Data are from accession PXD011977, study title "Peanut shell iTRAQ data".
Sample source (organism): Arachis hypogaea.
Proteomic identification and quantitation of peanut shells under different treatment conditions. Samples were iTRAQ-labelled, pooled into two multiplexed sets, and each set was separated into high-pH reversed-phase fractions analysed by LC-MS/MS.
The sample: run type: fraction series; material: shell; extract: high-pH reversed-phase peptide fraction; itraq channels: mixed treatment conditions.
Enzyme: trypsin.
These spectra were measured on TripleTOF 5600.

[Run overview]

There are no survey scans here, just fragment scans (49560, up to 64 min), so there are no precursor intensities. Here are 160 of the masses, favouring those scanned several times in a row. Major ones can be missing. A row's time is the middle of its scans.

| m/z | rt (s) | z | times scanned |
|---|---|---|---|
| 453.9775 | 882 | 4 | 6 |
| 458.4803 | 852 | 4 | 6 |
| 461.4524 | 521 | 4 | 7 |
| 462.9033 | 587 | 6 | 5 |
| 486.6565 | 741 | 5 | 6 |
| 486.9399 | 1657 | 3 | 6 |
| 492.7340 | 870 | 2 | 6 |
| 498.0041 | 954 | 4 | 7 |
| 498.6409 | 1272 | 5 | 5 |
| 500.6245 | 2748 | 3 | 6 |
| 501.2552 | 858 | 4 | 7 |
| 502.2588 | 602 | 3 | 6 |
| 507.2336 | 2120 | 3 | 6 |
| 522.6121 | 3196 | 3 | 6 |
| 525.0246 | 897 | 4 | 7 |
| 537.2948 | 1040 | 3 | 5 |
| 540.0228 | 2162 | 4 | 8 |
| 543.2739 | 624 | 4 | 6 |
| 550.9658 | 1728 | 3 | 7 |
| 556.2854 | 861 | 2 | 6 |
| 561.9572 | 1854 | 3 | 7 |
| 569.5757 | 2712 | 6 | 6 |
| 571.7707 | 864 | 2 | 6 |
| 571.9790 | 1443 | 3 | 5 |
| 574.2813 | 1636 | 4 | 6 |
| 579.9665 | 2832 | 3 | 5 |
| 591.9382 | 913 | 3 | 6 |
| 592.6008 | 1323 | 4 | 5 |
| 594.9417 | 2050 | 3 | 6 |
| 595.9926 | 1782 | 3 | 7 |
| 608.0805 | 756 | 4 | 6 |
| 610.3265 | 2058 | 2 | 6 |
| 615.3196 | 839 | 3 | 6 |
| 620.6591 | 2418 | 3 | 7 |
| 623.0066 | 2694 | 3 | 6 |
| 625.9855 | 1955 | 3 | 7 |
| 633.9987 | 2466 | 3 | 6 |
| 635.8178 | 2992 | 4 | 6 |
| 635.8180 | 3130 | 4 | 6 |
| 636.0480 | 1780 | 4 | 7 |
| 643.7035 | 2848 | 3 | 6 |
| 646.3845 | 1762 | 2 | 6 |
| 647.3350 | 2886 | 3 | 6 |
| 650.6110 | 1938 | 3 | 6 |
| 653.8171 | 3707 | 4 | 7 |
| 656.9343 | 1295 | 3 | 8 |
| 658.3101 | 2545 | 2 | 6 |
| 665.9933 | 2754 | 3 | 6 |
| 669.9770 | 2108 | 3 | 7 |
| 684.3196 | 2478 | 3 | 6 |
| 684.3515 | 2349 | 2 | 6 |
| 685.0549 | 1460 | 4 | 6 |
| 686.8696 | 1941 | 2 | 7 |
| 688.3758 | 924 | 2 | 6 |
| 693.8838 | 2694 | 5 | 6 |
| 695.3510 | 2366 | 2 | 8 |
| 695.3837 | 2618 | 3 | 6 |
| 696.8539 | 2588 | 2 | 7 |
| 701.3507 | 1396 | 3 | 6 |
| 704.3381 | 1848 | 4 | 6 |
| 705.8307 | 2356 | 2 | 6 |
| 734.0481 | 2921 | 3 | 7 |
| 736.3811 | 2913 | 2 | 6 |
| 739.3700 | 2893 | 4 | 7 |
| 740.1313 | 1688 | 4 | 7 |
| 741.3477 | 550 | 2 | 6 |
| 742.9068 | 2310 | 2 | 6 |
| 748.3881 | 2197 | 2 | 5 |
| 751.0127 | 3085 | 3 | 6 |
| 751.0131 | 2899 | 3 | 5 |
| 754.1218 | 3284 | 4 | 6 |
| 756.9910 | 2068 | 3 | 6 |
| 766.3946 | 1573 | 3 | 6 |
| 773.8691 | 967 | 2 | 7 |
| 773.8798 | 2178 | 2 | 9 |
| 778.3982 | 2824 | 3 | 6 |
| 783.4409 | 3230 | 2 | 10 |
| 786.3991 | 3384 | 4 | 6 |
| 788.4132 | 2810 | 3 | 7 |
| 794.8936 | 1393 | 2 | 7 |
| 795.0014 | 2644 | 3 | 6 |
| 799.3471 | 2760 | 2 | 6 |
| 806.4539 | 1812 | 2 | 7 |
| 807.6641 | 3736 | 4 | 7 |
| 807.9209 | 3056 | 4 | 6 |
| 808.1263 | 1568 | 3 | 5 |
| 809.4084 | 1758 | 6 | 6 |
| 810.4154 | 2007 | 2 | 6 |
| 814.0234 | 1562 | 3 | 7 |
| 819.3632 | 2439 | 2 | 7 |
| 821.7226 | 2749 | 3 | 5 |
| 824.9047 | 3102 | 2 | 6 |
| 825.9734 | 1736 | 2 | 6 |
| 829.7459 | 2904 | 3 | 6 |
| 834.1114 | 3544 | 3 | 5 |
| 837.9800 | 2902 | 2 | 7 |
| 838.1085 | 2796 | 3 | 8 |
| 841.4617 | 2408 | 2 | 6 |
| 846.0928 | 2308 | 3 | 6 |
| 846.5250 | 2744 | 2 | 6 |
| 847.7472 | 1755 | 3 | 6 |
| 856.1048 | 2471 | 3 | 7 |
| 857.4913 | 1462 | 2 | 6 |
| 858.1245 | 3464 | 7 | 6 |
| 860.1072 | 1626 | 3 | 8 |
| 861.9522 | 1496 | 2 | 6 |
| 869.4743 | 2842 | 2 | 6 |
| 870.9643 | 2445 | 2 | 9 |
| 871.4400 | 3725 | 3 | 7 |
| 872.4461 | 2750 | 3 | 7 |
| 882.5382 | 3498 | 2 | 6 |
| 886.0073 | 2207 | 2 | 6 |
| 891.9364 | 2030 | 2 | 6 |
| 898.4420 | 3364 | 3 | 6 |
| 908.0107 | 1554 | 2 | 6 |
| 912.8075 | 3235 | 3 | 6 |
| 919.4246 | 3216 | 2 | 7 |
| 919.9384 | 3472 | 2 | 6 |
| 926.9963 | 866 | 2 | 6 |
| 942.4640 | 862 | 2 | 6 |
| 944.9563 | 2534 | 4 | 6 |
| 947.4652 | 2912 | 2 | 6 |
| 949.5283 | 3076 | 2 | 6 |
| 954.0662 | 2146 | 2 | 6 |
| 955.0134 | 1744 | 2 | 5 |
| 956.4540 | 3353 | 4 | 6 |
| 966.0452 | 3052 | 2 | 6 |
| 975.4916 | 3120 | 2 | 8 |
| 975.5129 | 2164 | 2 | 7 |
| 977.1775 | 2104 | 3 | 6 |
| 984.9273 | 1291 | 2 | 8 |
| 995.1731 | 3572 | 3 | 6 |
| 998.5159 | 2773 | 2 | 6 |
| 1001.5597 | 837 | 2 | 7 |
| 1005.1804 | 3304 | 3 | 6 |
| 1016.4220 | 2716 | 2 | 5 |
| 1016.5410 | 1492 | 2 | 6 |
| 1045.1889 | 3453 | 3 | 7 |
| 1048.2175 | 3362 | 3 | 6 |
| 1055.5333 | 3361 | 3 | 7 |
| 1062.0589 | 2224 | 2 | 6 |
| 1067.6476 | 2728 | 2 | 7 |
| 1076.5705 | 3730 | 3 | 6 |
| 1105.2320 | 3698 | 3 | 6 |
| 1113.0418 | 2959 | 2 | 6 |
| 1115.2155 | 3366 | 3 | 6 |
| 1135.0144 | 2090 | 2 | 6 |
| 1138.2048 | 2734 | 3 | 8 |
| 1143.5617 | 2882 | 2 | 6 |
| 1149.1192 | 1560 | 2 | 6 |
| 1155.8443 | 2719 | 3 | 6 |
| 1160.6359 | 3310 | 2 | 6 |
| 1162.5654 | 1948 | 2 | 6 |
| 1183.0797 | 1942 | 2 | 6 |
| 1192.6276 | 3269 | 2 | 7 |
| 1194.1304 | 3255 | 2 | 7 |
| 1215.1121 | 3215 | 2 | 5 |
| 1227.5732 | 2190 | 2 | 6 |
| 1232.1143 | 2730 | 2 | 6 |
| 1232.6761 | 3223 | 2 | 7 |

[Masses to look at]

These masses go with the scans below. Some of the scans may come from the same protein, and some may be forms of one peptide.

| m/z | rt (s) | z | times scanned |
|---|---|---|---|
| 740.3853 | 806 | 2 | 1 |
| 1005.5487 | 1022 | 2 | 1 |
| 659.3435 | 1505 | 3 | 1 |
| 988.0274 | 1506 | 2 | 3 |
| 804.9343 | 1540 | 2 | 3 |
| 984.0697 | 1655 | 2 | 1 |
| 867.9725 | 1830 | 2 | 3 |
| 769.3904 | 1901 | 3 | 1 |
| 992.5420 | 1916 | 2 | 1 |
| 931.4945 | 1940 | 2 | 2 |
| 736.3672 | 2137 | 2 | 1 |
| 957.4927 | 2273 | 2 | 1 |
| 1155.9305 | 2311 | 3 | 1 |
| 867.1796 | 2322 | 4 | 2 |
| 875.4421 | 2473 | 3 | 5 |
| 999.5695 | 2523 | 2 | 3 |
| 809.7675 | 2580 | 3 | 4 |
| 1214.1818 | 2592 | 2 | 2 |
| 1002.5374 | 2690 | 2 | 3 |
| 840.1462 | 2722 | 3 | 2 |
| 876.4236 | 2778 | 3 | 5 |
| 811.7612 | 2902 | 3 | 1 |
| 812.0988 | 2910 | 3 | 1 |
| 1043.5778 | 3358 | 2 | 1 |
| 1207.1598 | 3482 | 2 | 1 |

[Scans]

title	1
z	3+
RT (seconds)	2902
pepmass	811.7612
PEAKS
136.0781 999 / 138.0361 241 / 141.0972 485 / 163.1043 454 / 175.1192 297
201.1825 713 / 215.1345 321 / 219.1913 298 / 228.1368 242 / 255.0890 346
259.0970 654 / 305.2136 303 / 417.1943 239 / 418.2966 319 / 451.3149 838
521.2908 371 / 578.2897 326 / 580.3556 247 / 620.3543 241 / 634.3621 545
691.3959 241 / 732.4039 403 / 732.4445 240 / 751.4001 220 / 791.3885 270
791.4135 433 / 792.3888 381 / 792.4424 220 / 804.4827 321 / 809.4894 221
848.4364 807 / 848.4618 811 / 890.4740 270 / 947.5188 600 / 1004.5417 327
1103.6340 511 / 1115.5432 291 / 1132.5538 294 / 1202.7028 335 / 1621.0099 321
Top candidate: [iTRAQ8plex]-SELVDVVGVVQNVSPTMSIR
Certainty: 99%
Next best: none close
Source protein: Replication protein A subunit (Ahy_B01g056649, A0A445AZ96)
Peak labels: 848.4618 is b5; 947.5188 is b6; 634.3621 is b3; 1103.6340 is b8; 791.4135 is y7; 521.2908 is b2; 1202.7028 is b9; 1004.5417 is y9; 305.2136 is cleaved tag; 175.1192 is y1; 1132.5538 is y10; 1115.5432 is y10-NH3; 890.4740 is y8

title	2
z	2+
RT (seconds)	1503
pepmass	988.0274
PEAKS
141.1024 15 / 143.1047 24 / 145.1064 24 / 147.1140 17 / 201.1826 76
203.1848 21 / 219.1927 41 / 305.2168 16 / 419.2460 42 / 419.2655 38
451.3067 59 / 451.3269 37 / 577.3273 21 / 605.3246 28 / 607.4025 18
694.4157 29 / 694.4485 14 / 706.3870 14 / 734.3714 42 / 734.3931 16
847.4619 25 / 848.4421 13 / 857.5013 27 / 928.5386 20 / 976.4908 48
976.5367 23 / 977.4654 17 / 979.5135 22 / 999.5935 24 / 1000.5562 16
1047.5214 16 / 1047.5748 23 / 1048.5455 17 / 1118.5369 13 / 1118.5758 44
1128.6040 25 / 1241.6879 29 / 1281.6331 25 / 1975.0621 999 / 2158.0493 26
Top candidate: [iTRAQ8plex]-NWELEAAYSGVK[iTRAQ8plex]
Certainty: 99%
Next best: none close
Source protein: a variant or close relative of soluble epoxide hydrolase (Ahy_B06g080999, A0A444YJW9)
Peak labels: 1975.0621 is prec; 976.4908 is b5; 1118.5758 is b7; 419.2460 is b1; 734.3714 is b3; 451.3269 is y1; 1241.6879 is y9; 605.3246 is b2; 857.5013 is y5; 847.4619 is b4; 1281.6331 is b8; 1128.6040 is y8; 999.5935 is y7; 979.5135 is prec-NH3^2; 577.3273 is a2; 928.5386 is y6; 607.4025 is y3; 1047.5214 is b6; 706.3870 is a3; 694.4485 is y4

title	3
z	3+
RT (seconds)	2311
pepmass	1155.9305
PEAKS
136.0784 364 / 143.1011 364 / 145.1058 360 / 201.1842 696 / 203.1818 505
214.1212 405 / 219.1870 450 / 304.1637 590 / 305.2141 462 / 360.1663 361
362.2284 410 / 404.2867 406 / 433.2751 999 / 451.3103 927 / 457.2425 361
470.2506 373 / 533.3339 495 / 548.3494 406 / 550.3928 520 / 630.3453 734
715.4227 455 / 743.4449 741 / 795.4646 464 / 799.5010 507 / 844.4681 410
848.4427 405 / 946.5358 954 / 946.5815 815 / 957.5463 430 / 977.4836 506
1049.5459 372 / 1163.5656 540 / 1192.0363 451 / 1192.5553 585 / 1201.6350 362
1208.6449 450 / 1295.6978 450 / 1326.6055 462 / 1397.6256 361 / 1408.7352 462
Top candidate: [iTRAQ8plex]-GGPNLTLGADGTENNENVLSGELNNMVK[iTRAQ8plex]
Certainty: 90%
Next best: none close
Source protein: Nuclear cap-binding protein subunit 1 (Ahy_A06g029507, A0A445CTD5)
Peak labels: 451.3103 is y1; 743.4449 is b5; 630.3453 is b4; 550.3928 is y2; 533.3339 is y2-NH3; 795.4646 is y4; 305.2141 is cleaved tag; 1408.7352 is y10; 715.4227 is a5; 1208.6449 is y8; 1295.6978 is y9; 957.5463 is b7; 362.2284 is b1; 844.4681 is b6

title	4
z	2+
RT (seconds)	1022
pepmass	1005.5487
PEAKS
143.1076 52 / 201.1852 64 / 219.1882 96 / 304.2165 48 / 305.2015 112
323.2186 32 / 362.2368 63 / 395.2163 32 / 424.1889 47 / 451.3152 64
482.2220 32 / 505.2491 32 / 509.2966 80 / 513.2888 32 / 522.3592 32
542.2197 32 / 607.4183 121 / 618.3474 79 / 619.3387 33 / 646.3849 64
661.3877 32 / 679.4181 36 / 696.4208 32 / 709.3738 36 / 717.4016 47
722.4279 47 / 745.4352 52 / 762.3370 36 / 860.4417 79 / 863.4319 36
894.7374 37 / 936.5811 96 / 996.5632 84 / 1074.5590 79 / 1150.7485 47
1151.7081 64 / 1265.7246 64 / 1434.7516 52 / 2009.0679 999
Top candidate: [iTRAQ8plex]-GFHVDVDLTDRK[iTRAQ8plex]
Certainty: 99%
Next best: none close
Source protein: threonine--tRNA ligase (Ahy_B05g078269, A0A444Z6Q5)
Peak labels: 607.4183 is y2; 936.5811 is y5; 996.5632 is prec-H2O^2; 509.2966 is b2; 1074.5590 is b7; 618.3474 is a3; 860.4417 is b5; 451.3152 is y1; 646.3849 is b3; 1265.7246 is y8; 362.2368 is b1; 745.4352 is b4; 722.4279 is y3

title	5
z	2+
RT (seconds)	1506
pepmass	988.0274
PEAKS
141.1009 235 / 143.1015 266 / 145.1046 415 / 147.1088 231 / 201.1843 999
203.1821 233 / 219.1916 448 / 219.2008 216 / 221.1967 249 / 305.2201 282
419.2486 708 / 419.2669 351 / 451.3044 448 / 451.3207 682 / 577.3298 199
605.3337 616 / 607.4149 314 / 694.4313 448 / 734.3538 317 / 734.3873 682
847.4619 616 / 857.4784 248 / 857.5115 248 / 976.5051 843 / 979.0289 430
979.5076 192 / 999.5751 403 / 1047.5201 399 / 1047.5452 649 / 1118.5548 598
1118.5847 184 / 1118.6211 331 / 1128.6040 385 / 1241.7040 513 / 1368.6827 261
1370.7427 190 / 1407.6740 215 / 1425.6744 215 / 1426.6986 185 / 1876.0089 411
Same precursor as scan 2 and at about the same time. The peaks in common include scan 2's b6, b7, y1, y3, y5, y7, y8 and y9.
Top candidate: [iTRAQ8plex]-NWELEAAYSGVK[iTRAQ8plex]
Certainty: 99%
Next best: none close
Source protein: a variant or close relative of soluble epoxide hydrolase (Ahy_B06g080999, A0A444YJW9)
Peak labels: 976.5051 is b5; 419.2486 is b1; 451.3207 is y1; 734.3873 is b3; 1047.5452 is b6; 605.3337 is b2; 847.4619 is b4; 1241.7040 is y9; 694.4313 is y4; 979.0289 is prec-H2O^2; 999.5751 is y7; 1128.6040 is y8; 607.4149 is y3; 1368.6827 is b9; 857.5115 is y5; 1407.6740 is b10-H2O; 1425.6744 is b10; 577.3298 is a2; 979.5076 is prec-NH3^2; 1370.7427 is y10; 1426.6986 is b10 13C; 1118.5847 is b7

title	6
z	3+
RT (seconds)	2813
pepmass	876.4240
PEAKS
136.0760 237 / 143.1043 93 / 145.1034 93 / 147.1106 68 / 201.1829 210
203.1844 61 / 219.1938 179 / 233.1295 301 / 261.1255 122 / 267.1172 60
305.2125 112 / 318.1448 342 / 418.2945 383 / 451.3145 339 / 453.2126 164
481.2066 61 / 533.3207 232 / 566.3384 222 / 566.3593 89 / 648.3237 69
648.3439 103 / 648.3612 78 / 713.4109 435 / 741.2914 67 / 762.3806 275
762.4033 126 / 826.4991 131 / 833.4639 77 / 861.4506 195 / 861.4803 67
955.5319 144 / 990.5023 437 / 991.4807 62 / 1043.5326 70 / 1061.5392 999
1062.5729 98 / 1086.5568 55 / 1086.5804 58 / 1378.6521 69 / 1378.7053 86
Top candidate: [iTRAQ8plex]-IN[Deamidated]DNVEAPYGYMELFDK[iTRAQ8plex]
Certainty: 98%
Next best: none close
Source protein: a variant or close relative of Bet v I/Major latex protein domain-containing protein (Ahy_A08g040421, A0A445BZ50)
Peak labels: 1061.5392 is b7; 990.5023 is b6; 713.4109 is y3; 418.2945 is b1; 318.1448 is int PYG; 451.3145 is y1; 233.1295 is int PY-CO; 136.0760 is imm. Y; 533.3207 is b2; 566.3384 is y2; 861.4506 is b5; 955.5319 is y5; 826.4991 is y4; 762.4033 is b4; 261.1255 is int PY; 305.2125 is cleaved tag; 648.3439 is b3; 1378.7053 is b10; 833.4639 is a5; 1043.5326 is b7-H2O; 741.2914 is int PYGYME; 481.2066 is int PYGY; 1086.5804 is y6

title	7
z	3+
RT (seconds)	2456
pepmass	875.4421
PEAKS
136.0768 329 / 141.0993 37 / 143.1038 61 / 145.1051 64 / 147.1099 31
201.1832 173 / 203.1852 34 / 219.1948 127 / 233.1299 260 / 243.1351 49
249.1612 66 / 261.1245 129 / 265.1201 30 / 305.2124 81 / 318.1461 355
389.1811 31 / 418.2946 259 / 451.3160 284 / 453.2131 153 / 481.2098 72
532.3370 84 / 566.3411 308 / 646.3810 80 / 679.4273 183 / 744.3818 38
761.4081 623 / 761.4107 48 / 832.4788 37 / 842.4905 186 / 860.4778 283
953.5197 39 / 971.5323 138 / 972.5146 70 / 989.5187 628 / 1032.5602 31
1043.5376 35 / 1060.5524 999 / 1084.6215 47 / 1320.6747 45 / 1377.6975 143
Top candidate: [iTRAQ8plex]-INNDVEAPYGYIEYLDK[iTRAQ8plex]
Certainty: 99%
Next best: none close
Source protein: Bet v I/Major latex protein domain-containing protein (Ahy_A08g040421, A0A445BZ50)
Peak labels: 1060.5524 is b7; 989.5187 is b6; 318.1461 is int PYG; 136.0768 is imm. Y; 566.3411 is y2; 451.3160 is y1; 860.4778 is b5; 233.1299 is int PY-CO; 418.2946 is b1; 842.4905 is y4; 679.4273 is y3; 1377.6975 is b10; 971.5323 is y5; 261.1245 is int PY; 532.3370 is b2; 305.2124 is cleaved tag; 646.3810 is b3; 481.2098 is int PYGY; 243.1351 is int IE; 761.4107 is b4; 1084.6215 is y6; 1320.6747 is b9; 953.5197 is y5-H2O; 744.3818 is b4-NH3; 832.4788 is a5; 1043.5376 is b7-NH3; 1032.5602 is a7; 389.1811 is int APYG

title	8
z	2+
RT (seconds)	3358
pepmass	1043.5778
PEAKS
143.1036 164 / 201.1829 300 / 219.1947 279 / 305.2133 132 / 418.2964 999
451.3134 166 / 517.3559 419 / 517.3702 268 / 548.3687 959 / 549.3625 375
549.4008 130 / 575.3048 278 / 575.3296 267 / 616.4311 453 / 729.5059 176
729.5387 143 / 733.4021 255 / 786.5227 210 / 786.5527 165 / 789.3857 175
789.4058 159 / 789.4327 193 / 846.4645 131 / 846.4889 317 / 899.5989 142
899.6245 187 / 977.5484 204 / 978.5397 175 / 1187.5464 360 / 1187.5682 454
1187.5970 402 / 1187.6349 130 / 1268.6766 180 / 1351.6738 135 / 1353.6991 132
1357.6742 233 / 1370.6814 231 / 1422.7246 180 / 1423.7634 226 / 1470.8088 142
Top candidate: [iTRAQ8plex]-LVVLGIPWDVDTEGLR
Certainty: 99%
Next best: none close
Source protein: RRM domain-containing protein (Ahy_B05g079566, A0A444ZAA2)
Peak labels: 418.2964 is b1; 1187.5682 is y10; 616.4311 is b3; 575.3048 is y5; 517.3702 is b2; 1357.6742 is y12; 899.6245 is b6; 729.5059 is b4; 786.5527 is b5; 789.4058 is y7; 305.2133 is cleaved tag

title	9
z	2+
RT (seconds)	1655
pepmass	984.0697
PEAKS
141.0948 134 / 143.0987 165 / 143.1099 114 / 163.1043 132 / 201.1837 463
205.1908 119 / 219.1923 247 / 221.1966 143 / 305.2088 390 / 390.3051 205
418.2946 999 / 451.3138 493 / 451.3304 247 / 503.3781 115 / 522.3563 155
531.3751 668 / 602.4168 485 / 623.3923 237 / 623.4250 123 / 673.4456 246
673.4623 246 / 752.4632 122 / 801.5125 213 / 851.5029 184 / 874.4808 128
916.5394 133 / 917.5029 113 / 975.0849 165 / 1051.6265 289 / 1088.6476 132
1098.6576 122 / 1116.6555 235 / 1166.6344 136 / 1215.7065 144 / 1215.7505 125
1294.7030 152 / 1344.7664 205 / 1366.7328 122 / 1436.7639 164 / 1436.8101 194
Top candidate: [iTRAQ8plex]-LIAAQDSLVETAK[iTRAQ8plex]
Certainty: 99%
Next best: none close
Source protein: AP complex subunit sigma (Ahy_A06g029061, A0A444YQS0)
Peak labels: 418.2946 is b1; 531.3751 is b2; 451.3138 is y1; 602.4168 is b3; 305.2088 is cleaved tag; 1051.6265 is y7; 673.4623 is b4; 623.3923 is y3; 1116.6555 is b8; 801.5125 is b5; 390.3051 is a1; 1344.7664 is b10; 1436.8101 is y11; 851.5029 is y5; 975.0849 is prec-H2O^2; 522.3563 is y2; 1294.7030 is y9; 1215.7065 is b9; 1166.6344 is y8; 916.5394 is b6; 1088.6476 is a8; 752.4632 is y4; 1098.6576 is b8-H2O; 503.3781 is a2

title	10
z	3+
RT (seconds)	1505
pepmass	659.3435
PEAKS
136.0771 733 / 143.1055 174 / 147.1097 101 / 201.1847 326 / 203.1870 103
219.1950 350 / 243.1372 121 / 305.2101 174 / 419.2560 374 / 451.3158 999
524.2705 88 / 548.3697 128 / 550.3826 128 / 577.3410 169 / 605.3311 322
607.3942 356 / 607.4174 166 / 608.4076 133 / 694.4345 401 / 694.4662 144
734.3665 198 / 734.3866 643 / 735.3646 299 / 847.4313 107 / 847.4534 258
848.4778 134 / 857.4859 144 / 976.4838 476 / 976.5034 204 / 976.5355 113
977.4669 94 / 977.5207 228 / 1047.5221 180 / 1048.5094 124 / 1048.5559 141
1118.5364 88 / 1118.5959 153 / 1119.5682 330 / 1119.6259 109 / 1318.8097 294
Top candidate: [iTRAQ8plex]-NWELEAAYSGVK[iTRAQ8plex] as its M+1 isotope
Certainty: 85%
Next best: none close
Source protein: a variant or close relative of soluble epoxide hydrolase (Ahy_B06g080999, A0A444YJW9)
Peak labels: 451.3158 is y1; 136.0771 is imm. Y; 734.3866 is b3; 694.4345 is y4; 419.2560 is b1; 605.3311 is b2; 847.4534 is b4; 977.5207 is b5 13C; 976.5034 is b5; 1047.5221 is b6; 305.2101 is cleaved tag; 577.3410 is a2; 607.4174 is y3; 1118.5959 is b7; 857.4859 is y5; 550.3826 is y2; 1048.5094 is b6 13C; 243.1372 is int EL

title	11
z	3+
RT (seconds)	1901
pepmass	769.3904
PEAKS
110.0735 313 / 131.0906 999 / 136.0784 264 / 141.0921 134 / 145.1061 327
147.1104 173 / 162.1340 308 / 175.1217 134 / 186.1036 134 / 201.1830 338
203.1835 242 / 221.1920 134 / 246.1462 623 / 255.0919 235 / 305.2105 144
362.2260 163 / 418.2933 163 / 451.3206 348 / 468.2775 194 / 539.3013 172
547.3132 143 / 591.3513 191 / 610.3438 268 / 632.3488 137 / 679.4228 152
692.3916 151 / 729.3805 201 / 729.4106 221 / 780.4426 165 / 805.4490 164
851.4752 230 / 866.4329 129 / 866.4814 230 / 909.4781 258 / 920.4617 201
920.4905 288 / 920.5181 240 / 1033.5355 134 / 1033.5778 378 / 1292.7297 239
Top candidate: [iTRAQ8plex]-YAALGAPTLYDHPGPVFGR
Certainty: 99%
Next best: none close
Source protein: a variant or close relative of RRM domain-containing protein (Ahy_B05g079566, A0A444ZAA2)
Peak labels: 110.0735 is imm. H; 610.3438 is b3; 136.0784 is imm. Y; 851.4752 is b6; 866.4814 is y8; 729.4106 is y7; 468.2775 is b1; 539.3013 is b2; 780.4426 is b5; 305.2105 is cleaved tag; 632.3488 is y6; 175.1217 is y1; 866.4329 is b14^2

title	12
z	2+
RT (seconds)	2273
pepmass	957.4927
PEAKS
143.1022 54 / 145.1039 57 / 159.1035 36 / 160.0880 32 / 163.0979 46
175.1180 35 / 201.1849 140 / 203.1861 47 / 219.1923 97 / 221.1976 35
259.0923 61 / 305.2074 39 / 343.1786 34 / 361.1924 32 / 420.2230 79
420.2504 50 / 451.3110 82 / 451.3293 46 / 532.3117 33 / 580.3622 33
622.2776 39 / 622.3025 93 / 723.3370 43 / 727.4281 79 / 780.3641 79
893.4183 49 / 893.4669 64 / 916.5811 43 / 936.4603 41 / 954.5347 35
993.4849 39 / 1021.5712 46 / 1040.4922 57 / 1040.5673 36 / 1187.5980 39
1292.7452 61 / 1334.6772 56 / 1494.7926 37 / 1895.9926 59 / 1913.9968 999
Top candidate: [iTRAQ8plex]-DSDTGLFFFEK[iTRAQ8plex]
Certainty: 99%
Next best: none close
Source protein: Nuclear cap-binding protein subunit 1 (Ahy_A06g029507, A0A445CTD5)
Peak labels: 1913.9968 is prec; 622.3025 is b3; 451.3110 is y1; 780.3641 is b5; 727.4281 is y3; 893.4669 is b6; 1292.7452 is y8; 1040.4922 is b7; 1334.6772 is b9; 420.2504 is b1; 1021.5712 is y5; 723.3370 is b4; 1187.5980 is b8; 1494.7926 is y10; 580.3622 is y2

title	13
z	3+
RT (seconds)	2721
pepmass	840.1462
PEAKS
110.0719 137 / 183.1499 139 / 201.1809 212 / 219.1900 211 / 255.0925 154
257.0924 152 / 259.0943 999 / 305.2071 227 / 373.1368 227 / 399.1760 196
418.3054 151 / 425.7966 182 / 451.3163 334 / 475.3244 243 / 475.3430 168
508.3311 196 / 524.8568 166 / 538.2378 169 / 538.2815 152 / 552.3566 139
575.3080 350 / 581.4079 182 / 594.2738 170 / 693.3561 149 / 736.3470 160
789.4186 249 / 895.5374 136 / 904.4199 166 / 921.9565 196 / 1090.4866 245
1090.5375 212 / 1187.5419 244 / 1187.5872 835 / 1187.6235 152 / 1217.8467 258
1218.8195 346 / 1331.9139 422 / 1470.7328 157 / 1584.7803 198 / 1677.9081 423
Compared with scan 8, the neutral mass is about 432.28 Da heavier. Recurring here: that scan's y5, y7 and y10. Moved by the same mass: that scan's b5 to 1218.8195 (b6 here), b6 to 1331.9139 (b7 here).
Top candidate: [iTRAQ8plex]-K[iTRAQ8plex]LVVLGIPWDVDTEGLR
Certainty: 99%
Next best: none close
Source protein: RRM domain-containing protein (Ahy_B05g079566, A0A444ZAA2)
Peak labels: 1187.5872 is y10; 1331.9139 is b7; 575.3080 is y5; 1218.8195 is b6; 789.4186 is y7; 305.2071 is cleaved tag; 1090.5375 is y9; 425.7966 is b2^2; 581.4079 is b5^2; 594.2738 is y10^2; 475.3430 is b3^2; 524.8568 is b4^2; 904.4199 is y8; 1470.7328 is y13

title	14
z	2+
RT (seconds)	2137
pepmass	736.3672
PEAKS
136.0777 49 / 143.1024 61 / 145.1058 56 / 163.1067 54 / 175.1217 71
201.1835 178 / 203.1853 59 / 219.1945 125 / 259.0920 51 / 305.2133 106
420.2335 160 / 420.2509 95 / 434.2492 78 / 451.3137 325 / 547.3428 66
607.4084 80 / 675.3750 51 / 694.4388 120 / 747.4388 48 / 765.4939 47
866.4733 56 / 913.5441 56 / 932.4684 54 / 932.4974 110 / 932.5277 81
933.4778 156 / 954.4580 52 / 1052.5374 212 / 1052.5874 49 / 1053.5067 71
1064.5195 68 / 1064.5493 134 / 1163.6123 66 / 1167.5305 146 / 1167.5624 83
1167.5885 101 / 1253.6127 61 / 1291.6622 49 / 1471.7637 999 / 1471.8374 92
Top candidate: [iTRAQ8plex]-DWGFSGVMLR
Certainty: 90%
Next best: none close
Source protein: NADH dehydrogenase [ubiquinone] iron-sulfur protein 2 (nad7, A0A8F2YV05)
Peak labels: 1471.7637 is prec; 1052.5374 is y9; 420.2335 is b1; 305.2133 is cleaved tag; 175.1217 is y1; 1053.5067 is b7; 866.4733 is y8; 954.4580 is b6

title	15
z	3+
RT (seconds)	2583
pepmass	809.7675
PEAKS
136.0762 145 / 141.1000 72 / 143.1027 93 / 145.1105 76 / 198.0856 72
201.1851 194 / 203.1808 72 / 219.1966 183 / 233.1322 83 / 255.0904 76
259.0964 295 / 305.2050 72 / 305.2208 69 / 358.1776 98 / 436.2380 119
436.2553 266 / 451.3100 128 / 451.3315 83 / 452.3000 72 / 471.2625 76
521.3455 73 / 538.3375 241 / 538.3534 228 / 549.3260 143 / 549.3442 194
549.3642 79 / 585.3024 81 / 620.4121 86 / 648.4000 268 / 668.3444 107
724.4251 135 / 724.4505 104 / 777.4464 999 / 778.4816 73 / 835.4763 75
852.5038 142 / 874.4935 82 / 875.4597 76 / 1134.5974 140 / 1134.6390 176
Top candidate: [iTRAQ8plex]-MLVEPPYINTIQWSK[iTRAQ8plex]
Certainty: 99%
Next best: none close
Source protein: Probable 6-phosphogluconolactonase (Ahy_A08g037935, A0A445BSF3)
Peak labels: 777.4464 is b4; 648.4000 is b3; 436.2553 is b1; 538.3534 is y2; 549.3442 is b2; 136.0762 is imm. Y; 852.5038 is y4; 1134.5974 is b7; 724.4251 is y3; 451.3100 is y1; 358.1776 is int PPY; 620.4121 is a3; 874.4935 is b5; 585.3024 is int PPYIN; 471.2625 is int PPYI; 835.4763 is y4-NH3; 521.3455 is a2

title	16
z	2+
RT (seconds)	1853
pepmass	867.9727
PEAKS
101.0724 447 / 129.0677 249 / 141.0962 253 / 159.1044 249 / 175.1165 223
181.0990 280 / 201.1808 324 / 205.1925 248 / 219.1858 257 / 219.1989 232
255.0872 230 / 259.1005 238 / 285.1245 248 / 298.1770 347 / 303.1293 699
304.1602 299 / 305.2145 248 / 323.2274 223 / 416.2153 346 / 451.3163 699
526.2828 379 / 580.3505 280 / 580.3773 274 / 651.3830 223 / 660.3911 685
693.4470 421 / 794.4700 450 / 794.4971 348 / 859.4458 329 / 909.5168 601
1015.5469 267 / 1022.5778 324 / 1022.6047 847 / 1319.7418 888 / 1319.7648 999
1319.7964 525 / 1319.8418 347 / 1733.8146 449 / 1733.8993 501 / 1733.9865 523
Top candidate: SSQLPTVLDTLEK[iTRAQ8plex]
Certainty: 99%
Next best: none close
Source protein: Aldehyde dehydrogenase domain-containing protein (Ahy_B01g056972, A0A445B037)
Peak labels: 1319.7648 is y9; 1022.6047 is y6; 303.1293 is b3; 451.3163 is y1; 660.3911 is y9^2; 909.5168 is y5; 101.0724 is imm. Q; 693.4470 is y3; 526.2828 is int PTVLD; 794.4971 is y4; 298.1770 is int PTV; 416.2153 is b4; 580.3505 is y2; 285.1245 is b3-H2O; 305.2145 is cleaved tag; 651.3830 is y9-H2O^2

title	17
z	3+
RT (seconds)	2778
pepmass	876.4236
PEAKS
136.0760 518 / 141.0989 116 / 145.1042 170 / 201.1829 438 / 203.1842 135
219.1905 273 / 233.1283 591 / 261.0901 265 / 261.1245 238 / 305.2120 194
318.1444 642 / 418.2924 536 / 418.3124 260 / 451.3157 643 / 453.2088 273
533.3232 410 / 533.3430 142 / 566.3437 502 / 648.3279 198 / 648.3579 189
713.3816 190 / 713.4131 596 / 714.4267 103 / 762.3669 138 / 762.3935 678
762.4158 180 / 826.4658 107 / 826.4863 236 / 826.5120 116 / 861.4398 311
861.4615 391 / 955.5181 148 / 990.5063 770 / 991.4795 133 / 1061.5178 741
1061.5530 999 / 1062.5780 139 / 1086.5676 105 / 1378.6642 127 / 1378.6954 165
Same precursor as scan 6. Shared peaks include scan 6's b6, b7, y1, y2, y3, y4, y5 and y6.
Top candidate: [iTRAQ8plex]-IN[Deamidated]DNVEAPYGYMELFDK[iTRAQ8plex]
Certainty: 98%
Next best: none close
Source protein: a variant or close relative of Bet v I/Major latex protein domain-containing protein (Ahy_A08g040421, A0A445BZ50)
Peak labels: 1061.5530 is b7; 990.5063 is b6; 762.3935 is b4; 451.3157 is y1; 318.1444 is int PYG; 713.4131 is y3; 233.1283 is int PY-CO; 418.2924 is b1; 136.0760 is imm. Y; 566.3437 is y2; 533.3232 is b2; 861.4615 is b5; 261.0901 is int ME; 261.1245 is int PY; 826.4863 is y4; 305.2120 is cleaved tag; 648.3579 is b3; 955.5181 is y5; 1378.6642 is b10; 1086.5676 is y6; 714.4267 is y3 13C

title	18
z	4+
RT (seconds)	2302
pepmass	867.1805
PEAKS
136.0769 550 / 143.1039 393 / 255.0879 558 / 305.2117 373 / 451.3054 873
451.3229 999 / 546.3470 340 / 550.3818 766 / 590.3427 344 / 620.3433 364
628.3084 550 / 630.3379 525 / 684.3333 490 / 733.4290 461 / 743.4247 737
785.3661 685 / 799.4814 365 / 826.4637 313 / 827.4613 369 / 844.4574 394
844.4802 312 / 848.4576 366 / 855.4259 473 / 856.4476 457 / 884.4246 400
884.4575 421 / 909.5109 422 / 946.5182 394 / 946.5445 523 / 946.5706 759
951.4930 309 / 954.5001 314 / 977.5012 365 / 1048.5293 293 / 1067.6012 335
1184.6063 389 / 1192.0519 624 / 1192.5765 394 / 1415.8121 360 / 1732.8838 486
The same neutral mass as scan 3, in a different charge state and at about the same time. Recurring here: scan 3's b4, b6 and y2.
Top candidate: [iTRAQ8plex]-GGPNLTLGADGTENNENVLSGELNNMVK[iTRAQ8plex]
Certainty: 60%
Next best: none close
Source protein: Nuclear cap-binding protein subunit 1 (Ahy_A06g029507, A0A445CTD5), if the peptide is right
Peak labels: 451.3229 is y1; 550.3818 is y2; 743.4247 is b5; 630.3379 is b4; 1732.8838 is y13-H2O; 909.5109 is y5; 305.2117 is cleaved tag; 827.4613 is b6-NH3; 1067.6012 is b9-H2O; 826.4637 is b6-H2O; 844.4802 is b6

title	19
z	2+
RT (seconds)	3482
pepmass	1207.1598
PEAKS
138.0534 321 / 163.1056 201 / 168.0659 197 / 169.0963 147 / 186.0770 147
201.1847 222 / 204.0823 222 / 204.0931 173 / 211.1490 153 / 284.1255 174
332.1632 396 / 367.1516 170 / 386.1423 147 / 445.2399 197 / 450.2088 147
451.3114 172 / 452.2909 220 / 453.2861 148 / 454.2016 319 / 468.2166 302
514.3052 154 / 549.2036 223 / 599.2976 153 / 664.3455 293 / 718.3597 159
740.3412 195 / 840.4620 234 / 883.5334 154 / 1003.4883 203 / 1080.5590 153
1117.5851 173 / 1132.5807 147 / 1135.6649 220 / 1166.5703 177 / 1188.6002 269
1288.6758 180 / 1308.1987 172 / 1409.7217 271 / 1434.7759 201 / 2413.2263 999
Top candidate: [iTRAQ8plex]-FITGELDMVYTSLGMK[iTRAQ8plex]
Certainty: 60%
Next best: none close
Source protein: soluble epoxide hydrolase (Ahy_B06g080999, A0A444YJW9), if the peptide is right
Peak labels: 452.2909 is b1; 451.3114 is y1; 1080.5590 is b7

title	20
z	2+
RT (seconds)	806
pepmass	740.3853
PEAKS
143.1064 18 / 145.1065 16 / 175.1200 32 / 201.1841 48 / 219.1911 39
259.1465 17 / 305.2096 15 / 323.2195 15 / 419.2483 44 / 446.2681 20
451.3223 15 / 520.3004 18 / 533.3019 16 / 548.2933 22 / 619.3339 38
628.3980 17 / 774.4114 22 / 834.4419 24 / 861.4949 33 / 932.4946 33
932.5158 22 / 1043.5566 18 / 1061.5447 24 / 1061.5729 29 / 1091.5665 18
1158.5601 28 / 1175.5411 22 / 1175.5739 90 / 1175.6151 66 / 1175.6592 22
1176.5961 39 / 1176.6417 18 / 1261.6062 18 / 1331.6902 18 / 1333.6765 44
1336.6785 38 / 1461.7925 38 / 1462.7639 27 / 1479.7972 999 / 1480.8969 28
Top candidate: [iTRAQ8plex]-NEASGALSGLTR
Certainty: 99%
Next best: none close
Source protein: threonine--tRNA ligase (Ahy_B05g078269, A0A444Z6Q5)
Peak labels: 1479.7972 is prec; 419.2483 is b1; 619.3339 is b3; 861.4949 is y9; 175.1200 is y1; 1061.5447 is y11; 834.4419 is b6; 932.5158 is y10; 548.2933 is b2; 446.2681 is y4; 520.3004 is a2; 1043.5566 is y11-H2O; 1091.5665 is b9; 628.3980 is y6-H2O; 259.1465 is y2-NH3; 533.3019 is y5; 305.2096 is cleaved tag

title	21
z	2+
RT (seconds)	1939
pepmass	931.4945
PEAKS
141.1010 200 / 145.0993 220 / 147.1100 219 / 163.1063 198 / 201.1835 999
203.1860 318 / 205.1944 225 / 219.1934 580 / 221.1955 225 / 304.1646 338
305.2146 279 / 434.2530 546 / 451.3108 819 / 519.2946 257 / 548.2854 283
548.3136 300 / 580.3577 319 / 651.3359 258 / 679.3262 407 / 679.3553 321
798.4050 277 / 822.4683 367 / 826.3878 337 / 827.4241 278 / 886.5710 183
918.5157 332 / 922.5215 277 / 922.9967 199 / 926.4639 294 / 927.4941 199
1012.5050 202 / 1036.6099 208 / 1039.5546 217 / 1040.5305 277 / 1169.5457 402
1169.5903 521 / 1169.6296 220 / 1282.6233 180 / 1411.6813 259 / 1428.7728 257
Top candidate: [iTRAQ8plex]-ENMFTLEIEK[iTRAQ8plex]
Certainty: 99%
Next best: none close
Source protein: threonine--tRNA ligase (Ahy_B05g078269, A0A444Z6Q5)
Peak labels: 451.3108 is y1; 434.2530 is b1; 1169.5903 is b7; 679.3262 is b3; 822.4683 is y4; 826.3878 is b4; 918.5157 is y5-NH3; 580.3577 is y2; 548.2854 is b2; 798.4050 is a4; 922.5215 is prec-H2O^2; 1040.5305 is b6; 1411.6813 is b9; 651.3359 is a3; 1428.7728 is y9; 1036.6099 is y6; 922.9967 is prec-NH3^2; 1282.6233 is b8

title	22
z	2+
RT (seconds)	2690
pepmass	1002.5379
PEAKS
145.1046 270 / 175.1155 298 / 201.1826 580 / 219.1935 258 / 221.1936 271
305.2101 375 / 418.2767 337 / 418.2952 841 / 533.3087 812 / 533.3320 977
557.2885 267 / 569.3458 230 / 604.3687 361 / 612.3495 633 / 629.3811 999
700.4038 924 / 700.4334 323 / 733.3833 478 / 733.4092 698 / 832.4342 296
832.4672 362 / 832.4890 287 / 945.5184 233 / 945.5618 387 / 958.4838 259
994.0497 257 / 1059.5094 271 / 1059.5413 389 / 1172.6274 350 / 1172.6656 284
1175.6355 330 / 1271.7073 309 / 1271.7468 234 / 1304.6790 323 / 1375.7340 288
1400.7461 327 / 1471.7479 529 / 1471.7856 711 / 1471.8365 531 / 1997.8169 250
Top candidate: [iTRAQ8plex]-LDAEVLTEEAPPLFR
Certainty: 99%
Next best: none close
Source protein: Nuclear cap-binding protein subunit 1 (Ahy_A06g029507, A0A445CTD5)
Peak labels: 629.3811 is y5; 533.3320 is b2; 700.4038 is y6; 418.2952 is b1; 1471.7856 is y13; 733.4092 is b4; 612.3495 is y5-NH3; 1059.5413 is y9; 945.5618 is b6; 305.2101 is cleaved tag; 832.4672 is b5; 604.3687 is b3; 1172.6274 is y10; 1175.6355 is b8; 1400.7461 is y12; 1304.6790 is b9; 1271.7073 is y11; 175.1155 is y1; 1375.7340 is b10; 958.4838 is y8; 994.0497 is prec-NH3^2

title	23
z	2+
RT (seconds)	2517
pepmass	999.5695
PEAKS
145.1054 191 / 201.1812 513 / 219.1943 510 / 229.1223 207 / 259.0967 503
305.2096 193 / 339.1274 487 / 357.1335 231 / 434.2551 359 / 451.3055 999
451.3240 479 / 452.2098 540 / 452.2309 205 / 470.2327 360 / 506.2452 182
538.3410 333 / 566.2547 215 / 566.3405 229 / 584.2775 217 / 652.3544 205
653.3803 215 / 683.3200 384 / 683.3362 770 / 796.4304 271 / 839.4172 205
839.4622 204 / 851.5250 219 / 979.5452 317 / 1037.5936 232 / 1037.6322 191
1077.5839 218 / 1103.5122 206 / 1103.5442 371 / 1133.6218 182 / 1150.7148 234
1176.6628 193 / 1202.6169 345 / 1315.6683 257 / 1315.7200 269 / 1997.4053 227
Top candidate: [iTRAQ8plex]-EFALVDEVNIIK[iTRAQ8plex]
Certainty: 90%
Next best: none close
Source protein: RRM domain-containing protein (Ahy_A06g026968, A0A445CM77)
Peak labels: 451.3240 is y1; 434.2551 is b1; 979.5452 is b6; 652.3544 is b3; 305.2096 is cleaved tag

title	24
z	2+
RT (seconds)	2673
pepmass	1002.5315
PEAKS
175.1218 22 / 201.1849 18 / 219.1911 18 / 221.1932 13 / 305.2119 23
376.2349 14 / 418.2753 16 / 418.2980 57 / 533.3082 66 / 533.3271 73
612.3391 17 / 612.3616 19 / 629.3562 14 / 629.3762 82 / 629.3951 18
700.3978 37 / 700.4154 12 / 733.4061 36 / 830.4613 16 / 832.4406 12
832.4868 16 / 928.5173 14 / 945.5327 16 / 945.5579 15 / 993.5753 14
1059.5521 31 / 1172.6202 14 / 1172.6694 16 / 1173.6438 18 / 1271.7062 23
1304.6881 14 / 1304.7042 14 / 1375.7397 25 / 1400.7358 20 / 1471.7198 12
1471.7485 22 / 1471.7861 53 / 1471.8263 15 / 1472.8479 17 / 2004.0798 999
The same precursor as scan 22 and at about the same time. The peaks in common include that scan's y1, y5, y6, y9, y10, y11, y12 and y13.
Top candidate: [iTRAQ8plex]-LDAEVLTEEAPPLFR
Certainty: 99%
Next best: none close
Source protein: Nuclear cap-binding protein subunit 1 (Ahy_A06g029507, A0A445CTD5)
Peak labels: 2004.0798 is prec; 629.3762 is y5; 533.3271 is b2; 418.2980 is b1; 1471.7861 is y13; 733.4061 is b4; 1059.5521 is y9; 1375.7397 is b10; 1271.7062 is y11; 305.2119 is cleaved tag; 175.1218 is y1; 1400.7358 is y12; 612.3616 is y5-NH3; 832.4868 is b5; 945.5579 is b6; 1304.6881 is b9; 1172.6202 is y10; 700.4154 is y6

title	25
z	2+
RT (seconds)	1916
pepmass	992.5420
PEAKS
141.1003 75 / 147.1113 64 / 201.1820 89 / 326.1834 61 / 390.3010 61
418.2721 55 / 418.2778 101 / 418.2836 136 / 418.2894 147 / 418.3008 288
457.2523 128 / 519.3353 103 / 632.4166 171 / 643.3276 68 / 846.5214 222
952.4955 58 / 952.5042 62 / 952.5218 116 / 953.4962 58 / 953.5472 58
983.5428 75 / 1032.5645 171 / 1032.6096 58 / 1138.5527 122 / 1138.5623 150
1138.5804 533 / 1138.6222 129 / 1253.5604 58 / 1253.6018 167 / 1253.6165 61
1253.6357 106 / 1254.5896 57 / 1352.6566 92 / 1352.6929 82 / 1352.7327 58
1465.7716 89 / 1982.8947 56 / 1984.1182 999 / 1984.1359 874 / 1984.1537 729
Top candidate: [iTRAQ8plex]-LTLVDGEPVLGENPAR
Certainty: 99%
Next best: none close
Source protein: Nuclear cap-binding protein subunit 1 (Ahy_A06g029507, A0A445CTD5)
Peak labels: 1984.1182 is prec; 1138.5804 is y11; 418.3008 is b1; 846.5214 is b5; 632.4166 is b3; 457.2523 is y4; 952.5218 is y9; 519.3353 is b2; 1465.7716 is y14; 1352.6929 is y13; 983.5428 is prec-H2O^2; 643.3276 is y6; 326.1834 is y3-NH3; 390.3010 is a1; 1253.6165 is y12; 1032.6096 is b7

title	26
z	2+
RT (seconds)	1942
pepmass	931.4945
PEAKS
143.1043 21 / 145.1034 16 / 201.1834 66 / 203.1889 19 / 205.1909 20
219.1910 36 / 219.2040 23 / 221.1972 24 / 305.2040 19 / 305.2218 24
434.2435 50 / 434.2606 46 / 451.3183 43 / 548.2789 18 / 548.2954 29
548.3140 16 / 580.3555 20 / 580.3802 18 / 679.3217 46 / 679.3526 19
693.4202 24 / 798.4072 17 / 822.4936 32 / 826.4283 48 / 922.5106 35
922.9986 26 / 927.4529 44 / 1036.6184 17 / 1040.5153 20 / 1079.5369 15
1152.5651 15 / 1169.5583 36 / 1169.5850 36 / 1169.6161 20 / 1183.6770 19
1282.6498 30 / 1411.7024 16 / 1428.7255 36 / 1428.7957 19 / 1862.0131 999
Same precursor as scan 21 and at about the same time. Shared peaks include scan 21's b6, b7, b8, b9, y1, y2, y6 and y9.
Top candidate: [iTRAQ8plex]-ENMFTLEIEK[iTRAQ8plex]
Certainty: 99%
Next best: none close
Source protein: threonine--tRNA ligase (Ahy_B05g078269, A0A444Z6Q5)
Peak labels: 1862.0131 is prec; 826.4283 is b4; 434.2606 is b1; 927.4529 is b5; 451.3183 is y1; 1169.5850 is b7; 922.5106 is prec-H2O^2; 822.4936 is y4; 1282.6498 is b8; 548.2954 is b2; 922.9986 is prec-NH3^2; 693.4202 is y3; 580.3555 is y2; 1040.5153 is b6; 1183.6770 is y7; 679.3526 is b3; 1428.7957 is y9; 1036.6184 is y6; 798.4072 is a4; 1411.7024 is b9; 1152.5651 is b7-NH3

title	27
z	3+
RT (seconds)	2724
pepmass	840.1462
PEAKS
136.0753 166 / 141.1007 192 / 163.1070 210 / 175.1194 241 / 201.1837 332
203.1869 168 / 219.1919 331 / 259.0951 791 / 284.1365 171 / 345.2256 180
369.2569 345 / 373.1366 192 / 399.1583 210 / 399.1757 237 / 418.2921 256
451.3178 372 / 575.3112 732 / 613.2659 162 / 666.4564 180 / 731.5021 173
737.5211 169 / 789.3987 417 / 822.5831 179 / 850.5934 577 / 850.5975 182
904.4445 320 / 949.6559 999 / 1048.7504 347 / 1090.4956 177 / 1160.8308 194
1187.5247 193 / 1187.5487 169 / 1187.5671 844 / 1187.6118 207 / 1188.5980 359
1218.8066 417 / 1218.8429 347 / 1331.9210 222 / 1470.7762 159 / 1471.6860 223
The same precursor as scan 13 and at about the same time. Recurring here: that scan's b6, b7, y5 and y10.
Top candidate: [iTRAQ8plex]-K[iTRAQ8plex]LVVLGIPWDVDTEGLR
Certainty: 99%
Next best: none close
Source protein: RRM domain-containing protein (Ahy_B05g079566, A0A444ZAA2)
Peak labels: 949.6559 is b3; 1187.5671 is y10; 575.3112 is y5; 789.3987 is y7; 1218.8429 is b6; 1048.7504 is b4; 369.2569 is b1^2; 904.4445 is y8; 175.1194 is y1; 1331.9210 is b7; 850.5975 is b2; 345.2256 is y3; 666.4564 is b7^2; 822.5831 is a2; 1090.4956 is y9; 284.1365 is int PW; 737.5211 is b1; 613.2659 is int PWDVD; 1470.7762 is y13

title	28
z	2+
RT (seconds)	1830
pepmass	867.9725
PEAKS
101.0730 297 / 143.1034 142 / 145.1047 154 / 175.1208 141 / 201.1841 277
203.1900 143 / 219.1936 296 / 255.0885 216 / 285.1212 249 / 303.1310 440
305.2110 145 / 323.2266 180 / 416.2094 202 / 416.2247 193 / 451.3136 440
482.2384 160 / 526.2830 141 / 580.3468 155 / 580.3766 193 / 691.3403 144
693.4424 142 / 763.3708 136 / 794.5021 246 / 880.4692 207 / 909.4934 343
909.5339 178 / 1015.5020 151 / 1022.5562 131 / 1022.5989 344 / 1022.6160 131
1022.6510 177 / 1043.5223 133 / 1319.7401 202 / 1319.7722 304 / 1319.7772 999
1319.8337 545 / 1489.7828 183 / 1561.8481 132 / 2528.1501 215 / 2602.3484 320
Same precursor as scan 16 and at about the same time. The peaks in common include that scan's b4, y1, y2, y3, y4, y5, y6 and y9.
Top candidate: SSQLPTVLDTLEK[iTRAQ8plex]
Certainty: 99%
Next best: none close
Source protein: Aldehyde dehydrogenase domain-containing protein (Ahy_B01g056972, A0A445B037)
Peak labels: 303.1310 is b3; 451.3136 is y1; 1022.5989 is y6; 1319.7722 is y9; 101.0730 is imm. Q; 285.1212 is b3-H2O; 794.5021 is y4; 416.2094 is b4; 909.5339 is y5; 580.3468 is y2; 305.2110 is cleaved tag; 693.4424 is y3; 526.2830 is int PTVLD

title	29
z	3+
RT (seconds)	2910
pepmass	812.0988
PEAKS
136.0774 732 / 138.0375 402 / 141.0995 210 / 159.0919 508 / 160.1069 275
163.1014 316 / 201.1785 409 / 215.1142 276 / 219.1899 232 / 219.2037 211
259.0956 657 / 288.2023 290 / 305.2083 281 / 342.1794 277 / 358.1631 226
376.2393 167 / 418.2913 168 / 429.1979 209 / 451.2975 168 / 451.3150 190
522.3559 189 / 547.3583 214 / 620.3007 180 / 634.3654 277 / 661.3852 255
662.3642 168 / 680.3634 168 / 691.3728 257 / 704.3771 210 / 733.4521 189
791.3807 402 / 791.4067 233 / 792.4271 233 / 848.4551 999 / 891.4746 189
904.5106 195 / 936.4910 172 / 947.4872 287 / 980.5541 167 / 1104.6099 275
Top candidate: [iTRAQ8plex]-SELVDVVGVVQNVSPTMSIR as its M+1 isotope
Certainty: 60%
Next best: [iTRAQ8plex]-SELVDVVGVVQN[Deamidated]VSPTMSIR (20%); [iTRAQ8plex]-SELVDVVGVVQ[Deamidated]NVSPTMSIR (5%)
Source protein: Replication protein A subunit (Ahy_B01g056649, A0A445AZ96)
Peak labels, assuming the first: 848.4551 is b5; 288.2023 is y2; 305.2083 is cleaved tag; 342.1794 is int VQN; 634.3654 is b3; 791.4067 is y7; 704.3771 is y6; 733.4521 is b4; 891.4746 is y17-H2O^2

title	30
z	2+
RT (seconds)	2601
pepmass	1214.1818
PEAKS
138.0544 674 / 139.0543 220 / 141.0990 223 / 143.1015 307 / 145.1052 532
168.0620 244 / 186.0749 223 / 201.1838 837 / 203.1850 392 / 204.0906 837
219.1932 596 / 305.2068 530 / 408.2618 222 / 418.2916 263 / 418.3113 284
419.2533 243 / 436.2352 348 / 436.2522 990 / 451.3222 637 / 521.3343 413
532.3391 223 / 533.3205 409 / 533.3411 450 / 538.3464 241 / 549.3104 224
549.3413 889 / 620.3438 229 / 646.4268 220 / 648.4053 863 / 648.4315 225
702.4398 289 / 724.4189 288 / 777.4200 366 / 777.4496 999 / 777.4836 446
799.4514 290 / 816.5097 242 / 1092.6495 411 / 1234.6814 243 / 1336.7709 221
The same neutral mass as scan 15, at another charge and at about the same time. The peaks in common include that scan's b1, b2, b3, b4, y2 and y3.
Top candidate: [iTRAQ8plex]-MLVEPPYINTIQWSK[iTRAQ8plex]
Certainty: 99%
Next best: none close
Source protein: Probable 6-phosphogluconolactonase (Ahy_A08g037935, A0A445BSF3)
Peak labels: 777.4496 is b4; 436.2522 is b1; 549.3413 is b2; 648.4053 is b3; 451.3222 is y1; 521.3343 is a2; 724.4189 is y3; 538.3464 is y2; 408.2618 is a1

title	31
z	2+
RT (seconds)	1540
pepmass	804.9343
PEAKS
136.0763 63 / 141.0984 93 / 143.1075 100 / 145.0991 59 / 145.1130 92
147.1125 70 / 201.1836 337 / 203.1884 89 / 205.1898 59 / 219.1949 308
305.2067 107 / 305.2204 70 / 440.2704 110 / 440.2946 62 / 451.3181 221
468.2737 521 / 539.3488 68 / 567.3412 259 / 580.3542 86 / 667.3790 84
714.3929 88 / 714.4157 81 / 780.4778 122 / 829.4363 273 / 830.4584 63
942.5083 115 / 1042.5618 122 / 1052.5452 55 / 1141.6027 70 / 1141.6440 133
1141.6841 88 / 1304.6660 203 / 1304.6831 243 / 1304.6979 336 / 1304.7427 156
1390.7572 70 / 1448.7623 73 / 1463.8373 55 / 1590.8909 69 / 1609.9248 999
Top candidate: [iTRAQ8plex]-YVFDLSEK[iTRAQ8plex]
Certainty: 99%
Next best: none close
Source protein: Probable 6-phosphogluconolactonase (Ahy_A08g037935, A0A445BSF3)
Peak labels: 468.2737 is b1; 829.4363 is b4; 567.3412 is b2; 451.3181 is y1; 1141.6440 is y7; 1042.5618 is y6; 780.4778 is y4; 942.5083 is b5; 440.2704 is a1; 305.2067 is cleaved tag; 580.3542 is y2; 667.3790 is y3; 714.4157 is b3; 539.3488 is a2; 136.0763 is imm. Y

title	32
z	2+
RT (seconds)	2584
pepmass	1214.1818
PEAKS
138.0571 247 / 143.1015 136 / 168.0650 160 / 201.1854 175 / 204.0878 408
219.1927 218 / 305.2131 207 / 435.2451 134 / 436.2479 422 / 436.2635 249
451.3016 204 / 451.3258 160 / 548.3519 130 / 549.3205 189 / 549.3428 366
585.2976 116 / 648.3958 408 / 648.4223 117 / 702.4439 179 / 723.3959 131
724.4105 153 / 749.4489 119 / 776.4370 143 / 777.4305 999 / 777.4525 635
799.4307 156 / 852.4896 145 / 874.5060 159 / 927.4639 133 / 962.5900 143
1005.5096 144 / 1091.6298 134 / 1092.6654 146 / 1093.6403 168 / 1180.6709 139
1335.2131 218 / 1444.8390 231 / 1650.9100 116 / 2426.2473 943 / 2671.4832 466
The same precursor as scan 30 and at about the same time. Recurring here: that scan's b1, b2, b3, b4, y1 and y3.
Top candidate: [iTRAQ8plex]-MLVEPPYINTIQWSK[iTRAQ8plex]
Certainty: 99%
Next best: none close
Source protein: Probable 6-phosphogluconolactonase (Ahy_A08g037935, A0A445BSF3)
Peak labels: 777.4305 is y10^2; 777.4525 is b4; 436.2479 is b1; 648.3958 is b3; 549.3428 is b2; 305.2131 is cleaved tag; 451.3258 is y1; 874.5060 is b5; 724.4105 is y3; 852.4896 is y4; 1180.6709 is y7; 749.4489 is a4; 1650.9100 is y11; 585.2976 is int PPYIN

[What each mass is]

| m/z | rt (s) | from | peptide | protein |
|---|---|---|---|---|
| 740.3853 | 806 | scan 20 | [iTRAQ8plex]-NEASGALSGLTR | threonine--tRNA ligase (A0A444Z6Q5) |
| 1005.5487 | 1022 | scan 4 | [iTRAQ8plex]-GFHVDVDLTDRK[iTRAQ8plex] | threonine--tRNA ligase (A0A444Z6Q5) |
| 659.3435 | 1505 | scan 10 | [iTRAQ8plex]-NWELEAAYSGVK[iTRAQ8plex] as its M+1 isotope | a variant or close relative of soluble epoxide hydrolase (A0A444YJW9) |
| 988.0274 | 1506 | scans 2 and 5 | [iTRAQ8plex]-NWELEAAYSGVK[iTRAQ8plex] | a variant or close relative of soluble epoxide hydrolase (A0A444YJW9) |
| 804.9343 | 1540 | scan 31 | [iTRAQ8plex]-YVFDLSEK[iTRAQ8plex] | Probable 6-phosphogluconolactonase (A0A445BSF3) |
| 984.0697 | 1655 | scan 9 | [iTRAQ8plex]-LIAAQDSLVETAK[iTRAQ8plex] | AP complex subunit sigma (A0A444YQS0) |
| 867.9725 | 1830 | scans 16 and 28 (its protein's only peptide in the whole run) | SSQLPTVLDTLEK[iTRAQ8plex] | Aldehyde dehydrogenase domain-containing protein (A0A445B037) (rests on one peptide) |
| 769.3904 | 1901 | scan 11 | [iTRAQ8plex]-YAALGAPTLYDHPGPVFGR | a variant or close relative of RRM domain-containing protein (A0A444ZAA2) |
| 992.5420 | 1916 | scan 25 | [iTRAQ8plex]-LTLVDGEPVLGENPAR | Nuclear cap-binding protein subunit 1 (A0A445CTD5) |
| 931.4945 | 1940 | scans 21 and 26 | [iTRAQ8plex]-ENMFTLEIEK[iTRAQ8plex] | threonine--tRNA ligase (A0A444Z6Q5) |
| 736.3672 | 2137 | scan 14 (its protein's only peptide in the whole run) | [iTRAQ8plex]-DWGFSGVMLR | nad7 (rests on one peptide) |
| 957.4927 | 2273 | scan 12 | [iTRAQ8plex]-DSDTGLFFFEK[iTRAQ8plex] | Nuclear cap-binding protein subunit 1 (A0A445CTD5) |
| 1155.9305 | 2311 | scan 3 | [iTRAQ8plex]-GGPNLTLGADGTENNENVLSGELNNMVK[iTRAQ8plex] | Nuclear cap-binding protein subunit 1 (A0A445CTD5) |
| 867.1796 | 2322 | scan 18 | [iTRAQ8plex]-GGPNLTLGADGTENNENVLSGELNNMVK[iTRAQ8plex] (uncertain) | Nuclear cap-binding protein subunit 1 (A0A445CTD5), if the peptide is right |
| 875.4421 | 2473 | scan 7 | [iTRAQ8plex]-INNDVEAPYGYIEYLDK[iTRAQ8plex] | Bet v I/Major latex protein domain-containing protein (A0A445BZ50) |
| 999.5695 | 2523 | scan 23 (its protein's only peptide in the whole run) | [iTRAQ8plex]-EFALVDEVNIIK[iTRAQ8plex] | RRM domain-containing protein (A0A445CM77) (rests on one peptide) |
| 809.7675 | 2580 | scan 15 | [iTRAQ8plex]-MLVEPPYINTIQWSK[iTRAQ8plex] | Probable 6-phosphogluconolactonase (A0A445BSF3) |
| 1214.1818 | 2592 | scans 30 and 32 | [iTRAQ8plex]-MLVEPPYINTIQWSK[iTRAQ8plex] | Probable 6-phosphogluconolactonase (A0A445BSF3) |
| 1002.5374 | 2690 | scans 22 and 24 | [iTRAQ8plex]-LDAEVLTEEAPPLFR | Nuclear cap-binding protein subunit 1 (A0A445CTD5) |
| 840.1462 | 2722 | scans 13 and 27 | [iTRAQ8plex]-K[iTRAQ8plex]LVVLGIPWDVDTEGLR | RRM domain-containing protein (A0A444ZAA2) |
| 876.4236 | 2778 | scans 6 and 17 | [iTRAQ8plex]-IN[Deamidated]DNVEAPYGYMELFDK[iTRAQ8plex] | a variant or close relative of Bet v I/Major latex protein domain-containing protein (A0A445BZ50) |
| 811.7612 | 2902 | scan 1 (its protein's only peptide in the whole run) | [iTRAQ8plex]-SELVDVVGVVQNVSPTMSIR | Replication protein A subunit (A0A445AZ96) (rests on one peptide) |
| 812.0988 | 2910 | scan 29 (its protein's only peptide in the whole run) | [iTRAQ8plex]-SELVDVVGVVQNVSPTMSIR as its M+1 isotope (uncertain) | Replication protein A subunit (A0A445AZ96) (rests on one peptide) |
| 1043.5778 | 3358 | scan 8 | [iTRAQ8plex]-LVVLGIPWDVDTEGLR | RRM domain-containing protein (A0A444ZAA2) |
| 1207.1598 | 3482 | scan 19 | [iTRAQ8plex]-FITGELDMVYTSLGMK[iTRAQ8plex] (uncertain) | soluble epoxide hydrolase (A0A444YJW9), if the peptide is right |

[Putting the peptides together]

- Scans 3, 12, 22, 24 and 25: 4 peptides of Nuclear cap-binding protein subunit 1 (Ahy_A06g029507, A0A445CTD5). These scans cover residues 194-204, 495-522, 692-707 and 849-863 of its 877 residues. Scan 18 may belong here too.
- Scans 4, 20, 21 and 26: 3 peptides of threonine--tRNA ligase (Ahy_B05g078269, A0A444Z6Q5). These scans cover residues 391-400, 440-451 and 642-653 of its 712 residues.
- Scans 6, 7 and 17: 2 peptides of Bet v I/Major latex protein domain-containing protein (Ahy_A08g040421, A0A445BZ50) or of its close relatives.
- Scans 8, 11, 13 and 27: 3 peptides of RRM domain-containing protein (Ahy_B05g079566, A0A444ZAA2) or of its close relatives.
- Scans 15, 30, 31 and 32: 2 peptides of Probable 6-phosphogluconolactonase (Ahy_A08g037935, A0A445BSF3). These scans cover residues 92-99 and 121-135 of its 323 residues.